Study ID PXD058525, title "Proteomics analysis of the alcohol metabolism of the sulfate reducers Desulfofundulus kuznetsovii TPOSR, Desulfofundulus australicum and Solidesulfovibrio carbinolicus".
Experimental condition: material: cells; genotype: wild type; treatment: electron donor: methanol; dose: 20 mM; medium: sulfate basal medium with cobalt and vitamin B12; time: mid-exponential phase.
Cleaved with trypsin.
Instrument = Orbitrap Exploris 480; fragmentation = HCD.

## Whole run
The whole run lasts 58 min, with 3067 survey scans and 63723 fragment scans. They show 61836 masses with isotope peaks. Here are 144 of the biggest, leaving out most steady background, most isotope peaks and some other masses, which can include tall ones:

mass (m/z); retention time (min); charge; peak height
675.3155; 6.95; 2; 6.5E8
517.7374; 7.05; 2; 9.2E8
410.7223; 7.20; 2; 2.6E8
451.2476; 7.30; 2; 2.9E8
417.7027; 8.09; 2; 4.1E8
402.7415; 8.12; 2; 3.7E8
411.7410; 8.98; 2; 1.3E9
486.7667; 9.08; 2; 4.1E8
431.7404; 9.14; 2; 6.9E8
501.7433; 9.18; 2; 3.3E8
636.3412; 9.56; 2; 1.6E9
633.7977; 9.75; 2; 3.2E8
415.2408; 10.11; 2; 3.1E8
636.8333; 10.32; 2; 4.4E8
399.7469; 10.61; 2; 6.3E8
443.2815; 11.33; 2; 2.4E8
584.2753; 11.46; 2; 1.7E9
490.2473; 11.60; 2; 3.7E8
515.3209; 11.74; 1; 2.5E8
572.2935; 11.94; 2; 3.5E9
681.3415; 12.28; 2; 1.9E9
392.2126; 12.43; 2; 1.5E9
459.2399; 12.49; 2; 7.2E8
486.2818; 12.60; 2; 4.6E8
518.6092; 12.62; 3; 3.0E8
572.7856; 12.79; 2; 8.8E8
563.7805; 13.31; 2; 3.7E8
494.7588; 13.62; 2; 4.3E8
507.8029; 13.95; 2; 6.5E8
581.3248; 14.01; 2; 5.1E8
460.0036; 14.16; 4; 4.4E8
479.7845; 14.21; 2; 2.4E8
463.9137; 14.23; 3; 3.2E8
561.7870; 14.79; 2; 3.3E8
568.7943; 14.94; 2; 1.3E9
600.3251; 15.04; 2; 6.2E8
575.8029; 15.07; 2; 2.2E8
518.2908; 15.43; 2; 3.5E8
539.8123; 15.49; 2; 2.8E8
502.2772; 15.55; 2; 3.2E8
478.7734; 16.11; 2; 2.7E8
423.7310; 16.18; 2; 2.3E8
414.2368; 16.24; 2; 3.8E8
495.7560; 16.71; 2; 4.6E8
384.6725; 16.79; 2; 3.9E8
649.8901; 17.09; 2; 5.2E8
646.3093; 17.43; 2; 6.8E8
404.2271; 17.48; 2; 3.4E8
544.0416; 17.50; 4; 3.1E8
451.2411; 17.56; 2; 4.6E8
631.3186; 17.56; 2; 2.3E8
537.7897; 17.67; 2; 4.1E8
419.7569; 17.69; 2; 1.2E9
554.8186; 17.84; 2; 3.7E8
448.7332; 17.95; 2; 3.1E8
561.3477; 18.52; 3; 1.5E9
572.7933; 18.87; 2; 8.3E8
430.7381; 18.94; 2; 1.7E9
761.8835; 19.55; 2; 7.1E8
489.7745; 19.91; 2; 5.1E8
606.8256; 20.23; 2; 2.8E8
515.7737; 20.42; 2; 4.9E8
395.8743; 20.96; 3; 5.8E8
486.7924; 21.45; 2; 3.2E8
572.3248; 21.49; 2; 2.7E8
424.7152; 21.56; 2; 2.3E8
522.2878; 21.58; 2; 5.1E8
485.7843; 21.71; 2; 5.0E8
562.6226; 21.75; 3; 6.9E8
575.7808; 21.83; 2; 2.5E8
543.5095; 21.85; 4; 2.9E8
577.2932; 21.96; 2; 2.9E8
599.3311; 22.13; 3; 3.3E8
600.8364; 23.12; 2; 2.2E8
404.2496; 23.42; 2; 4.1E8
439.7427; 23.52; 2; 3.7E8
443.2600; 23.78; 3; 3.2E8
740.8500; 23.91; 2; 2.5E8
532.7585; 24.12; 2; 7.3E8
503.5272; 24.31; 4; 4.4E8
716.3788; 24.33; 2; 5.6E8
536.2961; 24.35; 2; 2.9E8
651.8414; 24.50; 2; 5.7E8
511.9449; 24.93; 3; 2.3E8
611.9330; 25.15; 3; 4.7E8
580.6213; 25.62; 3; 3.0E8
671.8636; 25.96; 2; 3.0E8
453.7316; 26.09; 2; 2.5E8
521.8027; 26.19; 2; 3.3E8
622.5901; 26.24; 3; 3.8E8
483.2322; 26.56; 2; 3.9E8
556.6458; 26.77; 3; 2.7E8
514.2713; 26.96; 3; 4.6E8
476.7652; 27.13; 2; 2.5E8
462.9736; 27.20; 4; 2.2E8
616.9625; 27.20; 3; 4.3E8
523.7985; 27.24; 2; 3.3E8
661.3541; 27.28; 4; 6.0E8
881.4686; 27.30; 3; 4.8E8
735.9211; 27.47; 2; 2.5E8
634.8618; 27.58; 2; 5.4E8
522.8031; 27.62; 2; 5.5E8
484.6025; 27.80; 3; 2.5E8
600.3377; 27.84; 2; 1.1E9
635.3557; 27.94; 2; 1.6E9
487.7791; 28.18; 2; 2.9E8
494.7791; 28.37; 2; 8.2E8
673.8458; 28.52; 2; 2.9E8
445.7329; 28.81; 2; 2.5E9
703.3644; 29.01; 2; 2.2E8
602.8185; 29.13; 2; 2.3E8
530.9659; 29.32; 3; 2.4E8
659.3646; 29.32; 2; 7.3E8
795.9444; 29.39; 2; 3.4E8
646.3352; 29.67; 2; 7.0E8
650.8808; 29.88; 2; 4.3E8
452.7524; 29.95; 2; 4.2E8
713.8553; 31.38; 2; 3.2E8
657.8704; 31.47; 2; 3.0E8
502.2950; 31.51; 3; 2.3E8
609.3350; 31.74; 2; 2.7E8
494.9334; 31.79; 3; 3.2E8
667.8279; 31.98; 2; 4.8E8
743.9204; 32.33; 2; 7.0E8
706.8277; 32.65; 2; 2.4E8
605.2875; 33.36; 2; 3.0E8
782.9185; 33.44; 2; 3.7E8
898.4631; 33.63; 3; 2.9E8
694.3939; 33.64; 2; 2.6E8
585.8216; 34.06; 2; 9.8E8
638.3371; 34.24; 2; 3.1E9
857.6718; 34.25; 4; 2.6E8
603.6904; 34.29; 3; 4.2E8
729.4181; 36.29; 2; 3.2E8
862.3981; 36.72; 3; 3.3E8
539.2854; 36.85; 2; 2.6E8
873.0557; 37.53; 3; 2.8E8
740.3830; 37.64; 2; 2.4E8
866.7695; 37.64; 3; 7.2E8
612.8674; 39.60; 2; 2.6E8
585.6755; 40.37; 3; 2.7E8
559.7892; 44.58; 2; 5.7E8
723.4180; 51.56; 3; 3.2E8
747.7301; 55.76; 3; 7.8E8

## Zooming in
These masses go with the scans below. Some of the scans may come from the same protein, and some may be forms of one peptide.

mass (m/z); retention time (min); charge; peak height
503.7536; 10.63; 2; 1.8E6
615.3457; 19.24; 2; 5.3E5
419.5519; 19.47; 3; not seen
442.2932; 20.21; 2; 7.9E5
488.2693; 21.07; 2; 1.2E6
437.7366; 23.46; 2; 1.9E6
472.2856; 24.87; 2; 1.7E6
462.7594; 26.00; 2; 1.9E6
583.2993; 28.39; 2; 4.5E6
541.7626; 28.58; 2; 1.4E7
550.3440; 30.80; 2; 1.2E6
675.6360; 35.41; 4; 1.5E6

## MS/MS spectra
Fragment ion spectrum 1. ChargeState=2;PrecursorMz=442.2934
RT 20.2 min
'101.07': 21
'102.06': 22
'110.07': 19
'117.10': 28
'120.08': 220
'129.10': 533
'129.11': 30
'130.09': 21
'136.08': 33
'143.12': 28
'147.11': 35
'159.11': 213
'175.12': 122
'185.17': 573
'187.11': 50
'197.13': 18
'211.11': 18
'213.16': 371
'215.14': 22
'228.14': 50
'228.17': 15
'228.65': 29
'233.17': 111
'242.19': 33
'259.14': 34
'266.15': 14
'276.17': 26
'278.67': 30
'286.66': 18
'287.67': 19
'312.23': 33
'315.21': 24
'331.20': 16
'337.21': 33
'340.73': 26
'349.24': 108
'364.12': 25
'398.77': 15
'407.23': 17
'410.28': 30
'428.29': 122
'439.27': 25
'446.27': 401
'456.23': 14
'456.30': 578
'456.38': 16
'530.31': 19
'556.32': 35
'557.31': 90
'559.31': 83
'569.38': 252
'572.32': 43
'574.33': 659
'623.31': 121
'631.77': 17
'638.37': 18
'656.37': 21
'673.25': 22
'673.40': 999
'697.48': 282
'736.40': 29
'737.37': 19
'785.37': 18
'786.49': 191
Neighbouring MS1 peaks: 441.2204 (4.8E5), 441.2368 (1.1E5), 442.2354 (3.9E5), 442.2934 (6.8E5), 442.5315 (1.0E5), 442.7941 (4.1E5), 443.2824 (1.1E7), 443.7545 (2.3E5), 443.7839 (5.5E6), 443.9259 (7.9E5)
ID: SVKLPALR
Conf.: 98%
Peak identities:
'101.07': 21 [none]
'102.06': 22 [none]
'110.07': 19 [none]
'117.10': 28 [none]
'120.08': 220 [none]
'129.10': 533 [none]
'129.11': 30 [immonium R]
'130.09': 21 [none]
'136.08': 33 [none]
'143.12': 28 [none]
'147.11': 35 [none]
'159.11': 213 [a2]
'175.12': 122 [y1]
'185.17': 573 [none]
'187.11': 50 [b2]
'197.13': 18 [none]
'211.11': 18 [none]
'213.16': 371 [none]
'215.14': 22 [none]
'228.14': 50 [none]
'228.17': 15 [none]
'228.65': 29 [y4++]
'233.17': 111 [none]
'242.19': 33 [none]
'259.14': 34 [none]
'266.15': 14 [none]
'276.17': 26 [none]
'278.67': 30 [none]
'286.66': 18 [none]
'287.67': 19 [none]
'312.23': 33 [none]
'315.21': 24 [b3]
'331.20': 16 [none]
'337.21': 33 [none]
'340.73': 26 [y6-NH3++]
'349.24': 108 [y6++]
'364.12': 25 [none]
'398.77': 15 [y7++]
'407.23': 17 [none]
'410.28': 30 [b4-H2O]
'428.29': 122 [b4]
'439.27': 25 [y4-NH3]
'446.27': 401 [none]
'456.23': 14 [none]
'456.30': 578 [y4]
'456.38': 16 [none]
'530.31': 19 [none]
'556.32': 35 [none]
'557.31': 90 [none]
'559.31': 83 [none]
'569.38': 252 [y5]
'572.32': 43 [none]
'574.33': 659 [none]
'623.31': 121 [none]
'631.77': 17 [none]
'638.37': 18 [none]
'656.37': 21 [none]
'673.25': 22 [none]
'673.40': 999 [none]
'697.48': 282 [y6]
'736.40': 29 [none]
'737.37': 19 [none]
'785.37': 18 [none]
'786.49': 191 [none]
Further peaks fit a co-eluting peptide: VLVQGLTR, charge 2, m/z 443.28; its peaks: 213.16 = b2; 276.17 = y2; 312.23 = b3; 446.27 = y4; 574.33 = y5; 673.40 = y6; 786.49 = y7

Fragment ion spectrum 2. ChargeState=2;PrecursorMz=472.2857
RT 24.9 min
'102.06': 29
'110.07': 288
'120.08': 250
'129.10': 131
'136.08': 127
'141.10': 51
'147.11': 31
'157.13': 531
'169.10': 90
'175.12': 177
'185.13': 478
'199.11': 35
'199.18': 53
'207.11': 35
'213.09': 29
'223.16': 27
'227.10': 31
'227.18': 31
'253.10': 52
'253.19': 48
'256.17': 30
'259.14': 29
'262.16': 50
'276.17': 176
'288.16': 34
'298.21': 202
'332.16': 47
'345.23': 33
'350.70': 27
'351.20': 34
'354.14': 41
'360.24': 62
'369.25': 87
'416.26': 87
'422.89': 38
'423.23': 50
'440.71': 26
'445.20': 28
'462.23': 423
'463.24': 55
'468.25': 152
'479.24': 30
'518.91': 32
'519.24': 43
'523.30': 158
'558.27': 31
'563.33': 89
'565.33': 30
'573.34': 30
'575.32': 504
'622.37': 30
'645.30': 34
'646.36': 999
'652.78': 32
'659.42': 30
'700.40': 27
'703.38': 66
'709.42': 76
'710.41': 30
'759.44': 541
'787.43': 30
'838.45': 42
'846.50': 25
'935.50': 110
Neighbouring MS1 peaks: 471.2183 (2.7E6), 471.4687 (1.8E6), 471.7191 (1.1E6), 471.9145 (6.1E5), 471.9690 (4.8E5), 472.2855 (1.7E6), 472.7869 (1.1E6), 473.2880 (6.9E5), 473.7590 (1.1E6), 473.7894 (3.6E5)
ID: ALIALGETR
Conf.: 99%
Peak identities:
'102.06': 29 [immonium E]
'110.07': 288 [none]
'120.08': 250 [none]
'129.10': 131 [none]
'136.08': 127 [none]
'141.10': 51 [none]
'147.11': 31 [none]
'157.13': 531 [a2]
'169.10': 90 [none]
'175.12': 177 [y1]
'185.13': 478 [b2]
'199.11': 35 [none]
'199.18': 53 [LI-CO internal]
'207.11': 35 [none]
'213.09': 29 [none]
'223.16': 27 [none]
'227.10': 31 [none]
'227.18': 31 [LI internal]
'253.10': 52 [none]
'253.19': 48 [none]
'256.17': 30 [none]
'259.14': 29 [y2-NH3]
'262.16': 50 [none]
'276.17': 176 [y2]
'288.16': 34 [y5++]
'298.21': 202 [b3]
'332.16': 47 [none]
'345.23': 33 [none]
'350.70': 27 [none]
'351.20': 34 [none]
'354.14': 41 [none]
'360.24': 62 [none]
'369.25': 87 [b4]
'416.26': 87 [none]
'422.89': 38 [none]
'423.23': 50 [none]
'440.71': 26 [none]
'445.20': 28 [y4-NH3]
'462.23': 423 [y4]
'463.24': 55 [none]
'468.25': 152 [none]
'479.24': 30 [none]
'518.91': 32 [none]
'519.24': 43 [none]
'523.30': 158 [none]
'558.27': 31 [none]
'563.33': 89 [none]
'565.33': 30 [none]
'573.34': 30 [none]
'575.32': 504 [y5]
'622.37': 30 [none]
'645.30': 34 [none]
'646.36': 999 [y6]
'652.78': 32 [none]
'659.42': 30 [none]
'700.40': 27 [none]
'703.38': 66 [none]
'709.42': 76 [none]
'710.41': 30 [none]
'759.44': 541 [y7]
'787.43': 30 [none]
'838.45': 42 [none]
'846.50': 25 [none]
'935.50': 110 [none]

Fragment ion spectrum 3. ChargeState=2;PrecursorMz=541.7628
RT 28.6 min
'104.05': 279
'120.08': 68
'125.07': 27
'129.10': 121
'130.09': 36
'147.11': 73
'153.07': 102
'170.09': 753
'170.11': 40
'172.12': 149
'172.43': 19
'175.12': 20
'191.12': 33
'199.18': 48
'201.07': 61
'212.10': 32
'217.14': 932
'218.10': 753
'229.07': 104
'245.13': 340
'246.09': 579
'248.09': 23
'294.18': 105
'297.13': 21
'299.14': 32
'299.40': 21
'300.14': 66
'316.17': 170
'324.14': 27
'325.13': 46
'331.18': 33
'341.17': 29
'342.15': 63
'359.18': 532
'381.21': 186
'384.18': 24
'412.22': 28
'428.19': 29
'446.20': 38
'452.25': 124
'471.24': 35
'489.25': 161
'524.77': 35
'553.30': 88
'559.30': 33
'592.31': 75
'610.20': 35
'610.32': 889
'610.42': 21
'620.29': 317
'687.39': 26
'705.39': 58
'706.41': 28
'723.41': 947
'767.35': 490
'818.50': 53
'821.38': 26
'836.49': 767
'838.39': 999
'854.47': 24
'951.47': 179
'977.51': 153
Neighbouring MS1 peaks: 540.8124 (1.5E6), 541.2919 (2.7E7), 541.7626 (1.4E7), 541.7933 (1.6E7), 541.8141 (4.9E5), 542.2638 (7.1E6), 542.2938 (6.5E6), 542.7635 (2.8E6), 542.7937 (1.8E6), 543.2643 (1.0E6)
ID: MLAFMEQGR
Conf.: 99%
Peak identities:
'104.05': 279 [immonium M]
'120.08': 68 [immonium F]
'125.07': 27 [none]
'129.10': 121 [none]
'130.09': 36 [none]
'147.11': 73 [none]
'153.07': 102 [none]
'170.09': 753 [none]
'170.11': 40 [none]
'172.12': 149 [none]
'172.43': 19 [none]
'175.12': 20 [y1]
'191.12': 33 [none]
'199.18': 48 [none]
'201.07': 61 [none]
'212.10': 32 [none]
'217.14': 932 [a2]
'218.10': 753 [none]
'229.07': 104 [none]
'245.13': 340 [b2]
'246.09': 579 [none]
'248.09': 23 [none]
'294.18': 105 [none]
'297.13': 21 [none]
'299.14': 32 [none]
'299.40': 21 [none]
'300.14': 66 [none]
'316.17': 170 [b3]
'324.14': 27 [none]
'325.13': 46 [none]
'331.18': 33 [none]
'341.17': 29 [none]
'342.15': 63 [none]
'359.18': 532 [none]
'381.21': 186 [none]
'384.18': 24 [y6++]
'412.22': 28 [none]
'428.19': 29 [none]
'446.20': 38 [none]
'452.25': 124 [none]
'471.24': 35 [y4-H2O]
'489.25': 161 [y4]
'524.77': 35 [none]
'553.30': 88 [none]
'559.30': 33 [none]
'592.31': 75 [none]
'610.20': 35 [none]
'610.32': 889 [none]
'610.42': 21 [none]
'620.29': 317 [y5]
'687.39': 26 [none]
'705.39': 58 [none]
'706.41': 28 [none]
'723.41': 947 [none]
'767.35': 490 [y6]
'818.50': 53 [none]
'821.38': 26 [none]
'836.49': 767 [none]
'838.39': 999 [y7]
'854.47': 24 [none]
'951.47': 179 [y8]
'977.51': 153 [none]
Further peaks fit a co-eluting peptide: NMLLGTASFK, charge 2, m/z 541.29; its peaks: 147.11 = y1; 246.09 = b2; 294.18 = y2; 359.18 = b3; 381.21 = y3; 452.25 = y4; 553.30 = y5; 610.32 = y6; 723.41 = y7; 836.49 = y8

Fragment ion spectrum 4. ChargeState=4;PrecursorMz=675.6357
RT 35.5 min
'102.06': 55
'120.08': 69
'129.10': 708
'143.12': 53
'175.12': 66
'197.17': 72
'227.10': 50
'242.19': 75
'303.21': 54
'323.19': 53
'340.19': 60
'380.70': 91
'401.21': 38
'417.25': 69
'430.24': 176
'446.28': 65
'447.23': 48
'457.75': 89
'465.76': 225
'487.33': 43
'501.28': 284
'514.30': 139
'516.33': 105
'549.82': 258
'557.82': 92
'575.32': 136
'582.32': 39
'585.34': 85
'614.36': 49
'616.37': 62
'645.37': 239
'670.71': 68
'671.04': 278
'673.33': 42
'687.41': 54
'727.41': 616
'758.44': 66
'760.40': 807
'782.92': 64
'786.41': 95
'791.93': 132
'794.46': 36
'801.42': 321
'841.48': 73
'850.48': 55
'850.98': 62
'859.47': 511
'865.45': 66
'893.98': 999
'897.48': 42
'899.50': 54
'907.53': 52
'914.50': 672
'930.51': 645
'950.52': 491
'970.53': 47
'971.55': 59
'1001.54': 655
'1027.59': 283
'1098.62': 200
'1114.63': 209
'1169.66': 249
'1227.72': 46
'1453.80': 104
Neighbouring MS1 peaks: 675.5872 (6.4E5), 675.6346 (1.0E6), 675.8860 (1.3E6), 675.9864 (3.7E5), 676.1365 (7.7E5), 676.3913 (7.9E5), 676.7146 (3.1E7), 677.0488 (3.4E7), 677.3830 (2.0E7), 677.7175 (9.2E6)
ID: no confident match

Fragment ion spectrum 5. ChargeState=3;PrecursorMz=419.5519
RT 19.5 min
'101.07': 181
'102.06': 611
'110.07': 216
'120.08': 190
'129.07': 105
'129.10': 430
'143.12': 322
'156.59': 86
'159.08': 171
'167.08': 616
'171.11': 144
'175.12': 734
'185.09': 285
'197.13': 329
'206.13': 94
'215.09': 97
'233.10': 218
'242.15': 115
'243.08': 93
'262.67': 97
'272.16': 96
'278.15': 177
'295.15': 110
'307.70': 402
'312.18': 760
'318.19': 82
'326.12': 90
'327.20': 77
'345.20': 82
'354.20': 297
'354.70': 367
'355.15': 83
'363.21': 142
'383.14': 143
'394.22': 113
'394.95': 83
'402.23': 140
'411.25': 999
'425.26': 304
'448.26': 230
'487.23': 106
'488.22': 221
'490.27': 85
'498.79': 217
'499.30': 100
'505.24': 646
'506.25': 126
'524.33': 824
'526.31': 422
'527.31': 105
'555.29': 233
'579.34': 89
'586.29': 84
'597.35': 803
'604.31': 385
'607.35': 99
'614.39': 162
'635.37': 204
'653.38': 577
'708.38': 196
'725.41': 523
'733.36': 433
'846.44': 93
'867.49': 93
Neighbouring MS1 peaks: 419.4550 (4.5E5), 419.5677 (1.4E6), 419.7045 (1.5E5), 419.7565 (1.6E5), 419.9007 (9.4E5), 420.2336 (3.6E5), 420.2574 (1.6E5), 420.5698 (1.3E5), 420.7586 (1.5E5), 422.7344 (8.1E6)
ID: EMTGLQATLHR
Conf.: 90%
Peak identities:
'101.07': 181 [immonium Q]
'102.06': 611 [a1]
'110.07': 216 [immonium H]
'120.08': 190 [none]
'129.07': 105 [none]
'129.10': 430 [none]
'143.12': 322 [GL-CO internal]
'156.59': 86 [y2++]
'159.08': 171 [TG internal]
'167.08': 616 [none]
'171.11': 144 [GL internal]
'175.12': 734 [y1]
'185.09': 285 [none]
'197.13': 329 [none]
'206.13': 94 [none]
'215.09': 97 [none]
'233.10': 218 [a2]
'242.15': 115 [LQ internal]
'243.08': 93 [b2-H2O]
'262.67': 97 [none]
'272.16': 96 [TGL internal]
'278.15': 177 [none]
'295.15': 110 [y2-NH3]
'307.70': 402 [none]
'312.18': 760 [y2]
'318.19': 82 [none]
'326.12': 90 [none]
'327.20': 77 [none]
'345.20': 82 [none]
'354.20': 297 [y6-H2O++]
'354.70': 367 [y6-NH3++]
'355.15': 83 [none]
'363.21': 142 [y6++]
'383.14': 143 [none]
'394.22': 113 [none]
'394.95': 83 [none]
'402.23': 140 [none]
'411.25': 999 [none]
'425.26': 304 [y3]
'448.26': 230 [y8++]
'487.23': 106 [none]
'488.22': 221 [none]
'490.27': 85 [y9-NH3++]
'498.79': 217 [y9++]
'499.30': 100 [none]
'505.24': 646 [none]
'506.25': 126 [none]
'524.33': 824 [none]
'526.31': 422 [y4]
'527.31': 105 [none]
'555.29': 233 [none]
'579.34': 89 [y5-H2O]
'586.29': 84 [none]
'597.35': 803 [y5]
'604.31': 385 [none]
'607.35': 99 [none]
'614.39': 162 [none]
'635.37': 204 [none]
'653.38': 577 [none]
'708.38': 196 [y6-NH3]
'725.41': 523 [y6]
'733.36': 433 [none]
'846.44': 93 [none]
'867.49': 93 [none]
Further peaks fit a co-eluting peptide: KGGFDVEIVHR, charge 3, m/z 419.57; its peaks: 411.25 = y3; 505.24 = b5; 524.33 = y4; 653.38 = y5; 733.36 = b7

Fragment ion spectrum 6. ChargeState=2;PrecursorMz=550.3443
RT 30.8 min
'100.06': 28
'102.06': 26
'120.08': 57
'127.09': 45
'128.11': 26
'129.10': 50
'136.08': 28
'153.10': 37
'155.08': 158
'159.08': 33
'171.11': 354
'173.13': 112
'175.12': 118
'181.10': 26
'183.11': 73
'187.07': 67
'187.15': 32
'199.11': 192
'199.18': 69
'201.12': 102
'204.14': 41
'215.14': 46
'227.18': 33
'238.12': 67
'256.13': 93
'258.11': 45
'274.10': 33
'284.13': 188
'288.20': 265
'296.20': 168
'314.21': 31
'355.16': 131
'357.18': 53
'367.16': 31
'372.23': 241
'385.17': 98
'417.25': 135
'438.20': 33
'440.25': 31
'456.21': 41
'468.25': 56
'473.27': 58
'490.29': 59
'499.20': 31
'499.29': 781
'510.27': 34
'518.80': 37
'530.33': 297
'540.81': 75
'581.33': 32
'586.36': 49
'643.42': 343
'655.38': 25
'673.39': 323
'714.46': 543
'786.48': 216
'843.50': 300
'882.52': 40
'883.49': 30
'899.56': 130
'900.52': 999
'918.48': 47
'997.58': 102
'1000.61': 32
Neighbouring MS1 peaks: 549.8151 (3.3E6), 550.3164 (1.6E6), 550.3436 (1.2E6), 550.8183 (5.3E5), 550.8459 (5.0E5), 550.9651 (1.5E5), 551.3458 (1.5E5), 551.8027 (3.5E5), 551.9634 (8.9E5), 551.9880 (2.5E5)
ID: VTLLSLTPAGK
Conf.: 99%
Peak identities:
'100.06': 28 [none]
'102.06': 26 [none]
'120.08': 57 [none]
'127.09': 45 [none]
'128.11': 26 [none]
'129.10': 50 [y1-H2O]
'136.08': 28 [none]
'153.10': 37 [none]
'155.08': 158 [none]
'159.08': 33 [none]
'171.11': 354 [none]
'173.13': 112 [a2]
'175.12': 118 [none]
'181.10': 26 [none]
'183.11': 73 [b2-H2O]
'187.07': 67 [none]
'187.15': 32 [none]
'199.11': 192 [none]
'199.18': 69 [none]
'201.12': 102 [b2]
'204.14': 41 [y2]
'215.14': 46 [none]
'227.18': 33 [none]
'238.12': 67 [none]
'256.13': 93 [none]
'258.11': 45 [none]
'274.10': 33 [none]
'284.13': 188 [none]
'288.20': 265 [none]
'296.20': 168 [b3-H2O]
'314.21': 31 [b3]
'355.16': 131 [none]
'357.18': 53 [none]
'367.16': 31 [none]
'372.23': 241 [y4]
'385.17': 98 [none]
'417.25': 135 [none]
'438.20': 33 [none]
'440.25': 31 [none]
'456.21': 41 [none]
'468.25': 56 [none]
'473.27': 58 [y5]
'490.29': 59 [none]
'499.20': 31 [none]
'499.29': 781 [none]
'510.27': 34 [none]
'518.80': 37 [none]
'530.33': 297 [none]
'540.81': 75 [none]
'581.33': 32 [none]
'586.36': 49 [y6]
'643.42': 343 [none]
'655.38': 25 [y7-H2O]
'673.39': 323 [y7]
'714.46': 543 [none]
'786.48': 216 [y8]
'843.50': 300 [none]
'882.52': 40 [none]
'883.49': 30 [none]
'899.56': 130 [y9]
'900.52': 999 [none]
'918.48': 47 [none]
'997.58': 102 [none]
'1000.61': 32 [y10]
Further peaks fit a co-eluting peptide: TPGEALLELR, charge 2, m/z 549.82; its peaks: 175.12 = y1; 199.11 = b2; 256.13 = b3; 288.20 = y2; 385.17 = b4; 417.25 = y3; 456.21 = b5; 530.33 = y4; 643.42 = y5; 714.46 = y6; 843.50 = y7; 900.52 = y8; 997.58 = y9

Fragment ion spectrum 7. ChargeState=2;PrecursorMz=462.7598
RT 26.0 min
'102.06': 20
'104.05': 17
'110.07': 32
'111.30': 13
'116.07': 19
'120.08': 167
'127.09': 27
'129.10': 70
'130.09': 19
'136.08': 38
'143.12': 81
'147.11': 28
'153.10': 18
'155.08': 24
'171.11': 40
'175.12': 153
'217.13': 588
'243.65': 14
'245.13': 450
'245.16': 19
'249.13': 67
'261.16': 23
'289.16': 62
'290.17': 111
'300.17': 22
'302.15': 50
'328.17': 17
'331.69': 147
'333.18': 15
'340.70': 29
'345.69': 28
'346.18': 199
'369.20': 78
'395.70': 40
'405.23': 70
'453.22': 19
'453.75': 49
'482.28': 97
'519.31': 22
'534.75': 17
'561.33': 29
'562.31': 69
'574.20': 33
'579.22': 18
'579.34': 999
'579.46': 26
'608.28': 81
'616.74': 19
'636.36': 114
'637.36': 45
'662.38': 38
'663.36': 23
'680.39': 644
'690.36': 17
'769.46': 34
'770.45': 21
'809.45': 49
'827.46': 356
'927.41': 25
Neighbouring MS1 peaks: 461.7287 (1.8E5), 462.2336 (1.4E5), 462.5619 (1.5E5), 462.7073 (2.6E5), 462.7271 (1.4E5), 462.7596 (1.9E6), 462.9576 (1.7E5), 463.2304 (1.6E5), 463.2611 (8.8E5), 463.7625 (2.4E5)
ID: PFTPLGHR
Conf.: 99%
Peak identities:
'102.06': 20 [none]
'104.05': 17 [none]
'110.07': 32 [immonium H]
'111.30': 13 [none]
'116.07': 19 [none]
'120.08': 167 [immonium F]
'127.09': 27 [none]
'129.10': 70 [none]
'130.09': 19 [none]
'136.08': 38 [none]
'143.12': 81 [LG-CO internal]
'147.11': 28 [none]
'153.10': 18 [none]
'155.08': 24 [none]
'171.11': 40 [LG internal]
'175.12': 153 [y1]
'217.13': 588 [a2]
'243.65': 14 [none]
'245.13': 450 [b2]
'245.16': 19 [none]
'249.13': 67 [FT internal]
'261.16': 23 [none]
'289.16': 62 [none]
'290.17': 111 [y5++]
'300.17': 22 [none]
'302.15': 50 [none]
'328.17': 17 [b3-H2O]
'331.69': 147 [y6-H2O++]
'333.18': 15 [none]
'340.70': 29 [y6++]
'345.69': 28 [none]
'346.18': 199 [b3]
'369.20': 78 [y3]
'395.70': 40 [none]
'405.23': 70 [y7-H2O++]
'453.22': 19 [none]
'453.75': 49 [parent-H2O++]
'482.28': 97 [y4]
'519.31': 22 [none]
'534.75': 17 [none]
'561.33': 29 [none]
'562.31': 69 [y5-NH3]
'574.20': 33 [none]
'579.22': 18 [none]
'579.34': 999 [y5]
'579.46': 26 [none]
'608.28': 81 [none]
'616.74': 19 [none]
'636.36': 114 [none]
'637.36': 45 [none]
'662.38': 38 [y6-H2O]
'663.36': 23 [y6-NH3]
'680.39': 644 [y6]
'690.36': 17 [none]
'769.46': 34 [none]
'770.45': 21 [none]
'809.45': 49 [y7-H2O]
'827.46': 356 [y7]
'927.41': 25 [none]

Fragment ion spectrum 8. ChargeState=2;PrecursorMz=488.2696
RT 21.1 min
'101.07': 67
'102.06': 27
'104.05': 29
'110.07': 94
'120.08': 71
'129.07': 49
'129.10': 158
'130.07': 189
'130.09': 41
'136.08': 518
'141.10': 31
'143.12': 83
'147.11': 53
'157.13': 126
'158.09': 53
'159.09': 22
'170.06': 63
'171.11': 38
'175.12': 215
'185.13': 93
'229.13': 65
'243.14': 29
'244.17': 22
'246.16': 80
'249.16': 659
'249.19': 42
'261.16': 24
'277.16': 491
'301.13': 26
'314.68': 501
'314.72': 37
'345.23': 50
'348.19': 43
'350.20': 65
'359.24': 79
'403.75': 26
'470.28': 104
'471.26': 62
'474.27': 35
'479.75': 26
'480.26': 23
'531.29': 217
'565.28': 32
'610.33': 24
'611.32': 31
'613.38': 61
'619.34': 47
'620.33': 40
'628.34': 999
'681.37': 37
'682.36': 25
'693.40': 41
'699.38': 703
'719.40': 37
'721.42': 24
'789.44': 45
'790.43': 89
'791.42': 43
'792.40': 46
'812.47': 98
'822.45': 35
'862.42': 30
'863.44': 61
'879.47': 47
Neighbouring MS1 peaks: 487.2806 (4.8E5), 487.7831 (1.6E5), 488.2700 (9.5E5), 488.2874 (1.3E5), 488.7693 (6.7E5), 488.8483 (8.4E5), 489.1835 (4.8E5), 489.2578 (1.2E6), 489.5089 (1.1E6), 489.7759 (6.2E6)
ID: YLAPGELGR
Conf.: 99%
Peak identities:
'101.07': 67 [none]
'102.06': 27 [immonium E]
'104.05': 29 [none]
'110.07': 94 [none]
'120.08': 71 [none]
'129.07': 49 [none]
'129.10': 158 [none]
'130.07': 189 [none]
'130.09': 41 [none]
'136.08': 518 [immonium Y]
'141.10': 31 [none]
'143.12': 83 [LG-CO internal]
'147.11': 53 [none]
'157.13': 126 [LA-CO internal]
'158.09': 53 [y1-NH3]
'159.09': 22 [none]
'170.06': 63 [none]
'171.11': 38 [LG internal]
'175.12': 215 [y1]
'185.13': 93 [LA internal]
'229.13': 65 [none]
'243.14': 29 [EL internal]
'244.17': 22 [none]
'246.16': 80 [none]
'249.16': 659 [a2]
'249.19': 42 [none]
'261.16': 24 [none]
'277.16': 491 [b2]
'301.13': 26 [none]
'314.68': 501 [y6++]
'314.72': 37 [none]
'345.23': 50 [y3]
'348.19': 43 [b3]
'350.20': 65 [y7++]
'359.24': 79 [none]
'403.75': 26 [none]
'470.28': 104 [none]
'471.26': 62 [none]
'474.27': 35 [y4]
'479.75': 26 [none]
'480.26': 23 [none]
'531.29': 217 [y5]
'565.28': 32 [none]
'610.33': 24 [y6-H2O]
'611.32': 31 [y6-NH3]
'613.38': 61 [none]
'619.34': 47 [none]
'620.33': 40 [none]
'628.34': 999 [y6]
'681.37': 37 [y7-H2O]
'682.36': 25 [y7-NH3]
'693.40': 41 [none]
'699.38': 703 [y7]
'719.40': 37 [none]
'721.42': 24 [none]
'789.44': 45 [none]
'790.43': 89 [none]
'791.42': 43 [none]
'792.40': 46 [none]
'812.47': 98 [y8]
'822.45': 35 [none]
'862.42': 30 [none]
'863.44': 61 [none]
'879.47': 47 [none]

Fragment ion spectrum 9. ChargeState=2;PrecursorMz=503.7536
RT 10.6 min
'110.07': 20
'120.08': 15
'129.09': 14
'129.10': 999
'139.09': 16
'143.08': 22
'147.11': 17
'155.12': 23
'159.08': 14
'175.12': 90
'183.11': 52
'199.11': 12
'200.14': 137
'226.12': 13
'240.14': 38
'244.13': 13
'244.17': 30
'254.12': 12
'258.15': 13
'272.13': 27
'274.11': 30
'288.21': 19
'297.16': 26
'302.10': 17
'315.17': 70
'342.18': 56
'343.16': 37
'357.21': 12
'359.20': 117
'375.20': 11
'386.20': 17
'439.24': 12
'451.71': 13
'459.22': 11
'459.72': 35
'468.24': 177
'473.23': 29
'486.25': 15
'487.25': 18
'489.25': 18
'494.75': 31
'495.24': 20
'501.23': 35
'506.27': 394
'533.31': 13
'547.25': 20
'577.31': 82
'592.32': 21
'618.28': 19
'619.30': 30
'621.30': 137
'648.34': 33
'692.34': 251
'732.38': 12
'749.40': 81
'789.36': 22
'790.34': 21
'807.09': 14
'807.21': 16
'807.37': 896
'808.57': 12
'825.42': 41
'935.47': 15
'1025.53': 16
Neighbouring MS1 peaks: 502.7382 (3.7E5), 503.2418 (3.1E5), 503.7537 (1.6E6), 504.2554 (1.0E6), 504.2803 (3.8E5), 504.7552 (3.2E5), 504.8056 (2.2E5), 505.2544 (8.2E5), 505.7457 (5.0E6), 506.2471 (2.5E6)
ID: AKDADFPSR
Conf.: 99%
Peak identities:
'110.07': 20 [none]
'120.08': 15 [immonium F]
'129.09': 14 [none]
'129.10': 999 [none]
'139.09': 16 [none]
'143.08': 22 [none]
'147.11': 17 [none]
'155.12': 23 [none]
'159.08': 14 [none]
'175.12': 90 [y1]
'183.11': 52 [b2-NH3]
'199.11': 12 [none]
'200.14': 137 [b2]
'226.12': 13 [none]
'240.14': 38 [none]
'244.13': 13 [none]
'244.17': 30 [none]
'254.12': 12 [none]
'258.15': 13 [none]
'272.13': 27 [none]
'274.11': 30 [none]
'288.21': 19 [none]
'297.16': 26 [b3-H2O]
'302.10': 17 [DAD internal]
'315.17': 70 [b3]
'342.18': 56 [y3-NH3]
'343.16': 37 [none]
'357.21': 12 [none]
'359.20': 117 [y3]
'375.20': 11 [none]
'386.20': 17 [b4]
'439.24': 12 [none]
'451.71': 13 [none]
'459.22': 11 [none]
'459.72': 35 [y8-NH3++]
'468.24': 177 [y8++]
'473.23': 29 [none]
'486.25': 15 [none]
'487.25': 18 [none]
'489.25': 18 [none]
'494.75': 31 [parent-H2O++]
'495.24': 20 [parent-NH3++]
'501.23': 35 [b5]
'506.27': 394 [y4]
'533.31': 13 [none]
'547.25': 20 [none]
'577.31': 82 [none]
'592.32': 21 [none]
'618.28': 19 [none]
'619.30': 30 [none]
'621.30': 137 [y5]
'648.34': 33 [none]
'692.34': 251 [y6]
'732.38': 12 [none]
'749.40': 81 [none]
'789.36': 22 [y7-H2O]
'790.34': 21 [y7-NH3]
'807.09': 14 [none]
'807.21': 16 [none]
'807.37': 896 [y7]
'808.57': 12 [none]
'825.42': 41 [none]
'935.47': 15 [none]
'1025.53': 16 [none]
Further peaks fit a co-eluting peptide: TGDLAGDEAR, charge 2, m/z 502.74; its peaks: 159.08 = b2; 274.11 = b3; 375.20 = y3; 547.25 = y5; 618.28 = y6

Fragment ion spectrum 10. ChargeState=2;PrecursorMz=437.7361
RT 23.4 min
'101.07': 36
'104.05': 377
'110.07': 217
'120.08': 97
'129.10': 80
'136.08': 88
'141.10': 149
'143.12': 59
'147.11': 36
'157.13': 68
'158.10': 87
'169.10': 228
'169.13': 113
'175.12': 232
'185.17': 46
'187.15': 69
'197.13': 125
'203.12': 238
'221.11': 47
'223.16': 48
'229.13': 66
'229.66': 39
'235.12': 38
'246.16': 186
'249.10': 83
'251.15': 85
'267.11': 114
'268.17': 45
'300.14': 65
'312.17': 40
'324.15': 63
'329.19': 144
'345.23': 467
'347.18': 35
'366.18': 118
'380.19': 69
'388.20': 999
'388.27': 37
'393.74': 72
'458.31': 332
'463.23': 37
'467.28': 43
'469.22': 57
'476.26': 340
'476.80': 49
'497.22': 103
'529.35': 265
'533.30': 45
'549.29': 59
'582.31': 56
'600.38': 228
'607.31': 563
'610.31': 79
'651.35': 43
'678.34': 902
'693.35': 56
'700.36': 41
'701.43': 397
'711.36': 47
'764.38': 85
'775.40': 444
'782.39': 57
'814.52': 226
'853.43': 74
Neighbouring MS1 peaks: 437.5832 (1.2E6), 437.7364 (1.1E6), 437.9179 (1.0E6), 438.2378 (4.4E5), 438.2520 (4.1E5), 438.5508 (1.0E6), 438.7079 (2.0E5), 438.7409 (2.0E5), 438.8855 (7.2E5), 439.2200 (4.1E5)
ID: VPAMFGPR
Conf.: 99%
Peak identities:
'101.07': 36 [none]
'104.05': 377 [immonium M]
'110.07': 217 [none]
'120.08': 97 [immonium F]
'129.10': 80 [none]
'136.08': 88 [none]
'141.10': 149 [PA-CO internal]
'143.12': 59 [none]
'147.11': 36 [none]
'157.13': 68 [none]
'158.10': 87 [none]
'169.10': 228 [PA internal]
'169.13': 113 [a2]
'175.12': 232 [y1]
'185.17': 46 [none]
'187.15': 69 [none]
'197.13': 125 [b2]
'203.12': 238 [none]
'221.11': 47 [none]
'223.16': 48 [none]
'229.13': 66 [none]
'229.66': 39 [none]
'235.12': 38 [none]
'246.16': 186 [none]
'249.10': 83 [none]
'251.15': 85 [none]
'267.11': 114 [none]
'268.17': 45 [b3]
'300.14': 65 [PAM internal]
'312.17': 40 [y3-NH3]
'324.15': 63 [none]
'329.19': 144 [y3]
'345.23': 467 [none]
'347.18': 35 [none]
'366.18': 118 [none]
'380.19': 69 [none]
'388.20': 999 [y7++]
'388.27': 37 [none]
'393.74': 72 [none]
'458.31': 332 [none]
'463.23': 37 [none]
'467.28': 43 [none]
'469.22': 57 [none]
'476.26': 340 [y4]
'476.80': 49 [none]
'497.22': 103 [none]
'529.35': 265 [none]
'533.30': 45 [none]
'549.29': 59 [none]
'582.31': 56 [none]
'600.38': 228 [none]
'607.31': 563 [y5]
'610.31': 79 [none]
'651.35': 43 [none]
'678.34': 902 [y6]
'693.35': 56 [none]
'700.36': 41 [none]
'701.43': 397 [none]
'711.36': 47 [none]
'764.38': 85 [none]
'775.40': 444 [y7]
'782.39': 57 [none]
'814.52': 226 [none]
'853.43': 74 [none]
Further peaks fit a co-eluting peptide: MVEHLTAALVAR, charge 3, m/z 437.58; its peaks: 246.16 = y2; 345.23 = y3; 458.31 = y4; 497.22 = b4; 529.35 = y5; 600.38 = y6; 610.31 = b5; 701.43 = y7; 711.36 = b6; 782.39 = b7; 814.52 = y8; 853.43 = b8

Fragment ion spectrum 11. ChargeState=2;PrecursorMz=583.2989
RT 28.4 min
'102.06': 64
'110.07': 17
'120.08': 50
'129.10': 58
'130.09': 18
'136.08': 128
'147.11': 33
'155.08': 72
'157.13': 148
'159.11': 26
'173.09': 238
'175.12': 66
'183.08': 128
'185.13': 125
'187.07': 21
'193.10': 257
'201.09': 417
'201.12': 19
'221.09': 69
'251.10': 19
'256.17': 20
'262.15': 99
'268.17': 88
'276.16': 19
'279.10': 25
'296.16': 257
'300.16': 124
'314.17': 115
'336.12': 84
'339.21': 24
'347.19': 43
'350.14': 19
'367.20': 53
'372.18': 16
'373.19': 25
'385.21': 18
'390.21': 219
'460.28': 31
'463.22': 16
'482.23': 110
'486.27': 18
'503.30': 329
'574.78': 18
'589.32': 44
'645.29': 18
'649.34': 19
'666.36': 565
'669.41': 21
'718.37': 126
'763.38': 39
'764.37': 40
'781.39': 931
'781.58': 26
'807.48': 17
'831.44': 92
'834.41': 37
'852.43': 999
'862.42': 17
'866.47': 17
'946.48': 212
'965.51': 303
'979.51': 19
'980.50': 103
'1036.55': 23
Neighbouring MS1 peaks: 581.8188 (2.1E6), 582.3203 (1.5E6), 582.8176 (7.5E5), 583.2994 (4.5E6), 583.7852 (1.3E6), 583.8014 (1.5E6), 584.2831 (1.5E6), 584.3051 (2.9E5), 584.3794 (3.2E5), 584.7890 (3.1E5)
ID: EALADYLQSR
Conf.: 99%
Peak identities:
'102.06': 64 [a1]
'110.07': 17 [none]
'120.08': 50 [none]
'129.10': 58 [none]
'130.09': 18 [none]
'136.08': 128 [immonium Y]
'147.11': 33 [none]
'155.08': 72 [none]
'157.13': 148 [AL-CO internal]
'159.11': 26 [none]
'173.09': 238 [a2]
'175.12': 66 [y1]
'183.08': 128 [b2-H2O]
'185.13': 125 [AL internal]
'187.07': 21 [AD internal]
'193.10': 257 [none]
'201.09': 417 [b2]
'201.12': 19 [none]
'221.09': 69 [none]
'251.10': 19 [none]
'256.17': 20 [ALA internal]
'262.15': 99 [y2]
'268.17': 88 [none]
'276.16': 19 [none]
'279.10': 25 [none]
'296.16': 257 [b3-H2O]
'300.16': 124 [LAD internal]
'314.17': 115 [b3]
'336.12': 84 [none]
'339.21': 24 [none]
'347.19': 43 [none]
'350.14': 19 [ADY internal]
'367.20': 53 [b4-H2O]
'372.18': 16 [none]
'373.19': 25 [y3-NH3]
'385.21': 18 [b4]
'390.21': 219 [y3]
'460.28': 31 [none]
'463.22': 16 [LADY internal]
'482.23': 110 [b5-H2O]
'486.27': 18 [y4-NH3]
'503.30': 329 [y4]
'574.78': 18 [parent-NH3++]
'589.32': 44 [none]
'645.29': 18 [b6-H2O]
'649.34': 19 [none]
'666.36': 565 [y5]
'669.41': 21 [none]
'718.37': 126 [none]
'763.38': 39 [y6-H2O]
'764.37': 40 [none]
'781.39': 931 [y6]
'781.58': 26 [none]
'807.48': 17 [none]
'831.44': 92 [none]
'834.41': 37 [y7-H2O]
'852.43': 999 [y7]
'862.42': 17 [none]
'866.47': 17 [none]
'946.48': 212 [none]
'965.51': 303 [y8]
'979.51': 19 [none]
'980.50': 103 [none]
'1036.55': 23 [y9]

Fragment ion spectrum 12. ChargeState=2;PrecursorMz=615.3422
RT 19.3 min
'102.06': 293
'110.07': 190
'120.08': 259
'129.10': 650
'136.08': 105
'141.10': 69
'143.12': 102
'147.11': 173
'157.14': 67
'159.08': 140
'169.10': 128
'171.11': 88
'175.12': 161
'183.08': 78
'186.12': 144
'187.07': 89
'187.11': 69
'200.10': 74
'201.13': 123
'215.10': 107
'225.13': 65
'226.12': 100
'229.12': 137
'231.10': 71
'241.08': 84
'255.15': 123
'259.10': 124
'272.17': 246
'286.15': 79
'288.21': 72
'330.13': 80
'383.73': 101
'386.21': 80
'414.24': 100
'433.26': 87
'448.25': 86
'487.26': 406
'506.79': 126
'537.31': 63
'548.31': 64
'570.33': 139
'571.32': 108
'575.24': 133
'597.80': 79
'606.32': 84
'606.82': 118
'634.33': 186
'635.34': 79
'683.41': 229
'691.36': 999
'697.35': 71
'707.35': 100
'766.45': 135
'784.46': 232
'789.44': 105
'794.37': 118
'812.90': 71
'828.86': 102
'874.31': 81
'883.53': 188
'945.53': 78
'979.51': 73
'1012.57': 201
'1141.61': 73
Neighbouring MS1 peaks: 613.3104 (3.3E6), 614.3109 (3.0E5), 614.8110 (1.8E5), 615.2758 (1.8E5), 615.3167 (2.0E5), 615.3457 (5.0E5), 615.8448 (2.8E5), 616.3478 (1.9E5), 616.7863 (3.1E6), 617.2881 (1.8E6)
ID: no reliable match

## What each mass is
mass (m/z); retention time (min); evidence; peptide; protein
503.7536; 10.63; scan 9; AKDADFPSR; dTDP-4-dehydrorhamnose reductase (A0A4P6HRZ5)
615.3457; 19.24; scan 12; unassigned; -
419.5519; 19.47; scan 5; EMTGLQATLHR; dTDP-4-dehydrorhamnose reductase (A0A4P6HRZ5)
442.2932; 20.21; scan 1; SVKLPALR; dTDP-4-dehydrorhamnose reductase (A0A4P6HRZ5)
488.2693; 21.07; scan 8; YLAPGELGR; MarR family transcriptional regulator (A0A4P6HM24)
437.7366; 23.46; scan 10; VPAMFGPR; dTDP-4-dehydrorhamnose reductase (A0A4P6HRZ5)
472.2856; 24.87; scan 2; ALIALGETR; MarR family transcriptional regulator (A0A4P6HM24)
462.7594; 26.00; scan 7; PFTPLGHR; dTDP-4-dehydrorhamnose reductase (A0A4P6HRZ5)
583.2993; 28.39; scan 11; EALADYLQSR; dTDP-4-dehydrorhamnose reductase (A0A4P6HRZ5)
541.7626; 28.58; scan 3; MLAFMEQGR; dTDP-4-dehydrorhamnose reductase (A0A4P6HRZ5)
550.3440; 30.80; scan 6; VTLLSLTPAGK; MarR family transcriptional regulator (A0A4P6HM24)
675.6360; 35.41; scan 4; unassigned; -

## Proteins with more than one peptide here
- Scans 1, 3, 5, 7, 9, 10 and 11: 7 peptides of dTDP-4-dehydrorhamnose reductase (C3Y92_20460, A0A4P6HRZ5, Solidesulfovibrio carbinolicus). These scans cover residues 26-33, 147-154, 165-173, 227-246, 257-264 and 268-277 of its 285 residues.
- Scans 2, 6 and 8: 3 peptides of MarR family transcriptional regulator (C3Y92_12845, A0A4P6HM24, Solidesulfovibrio carbinolicus). These scans cover residues 51-68 and 101-111 of its 160 residues.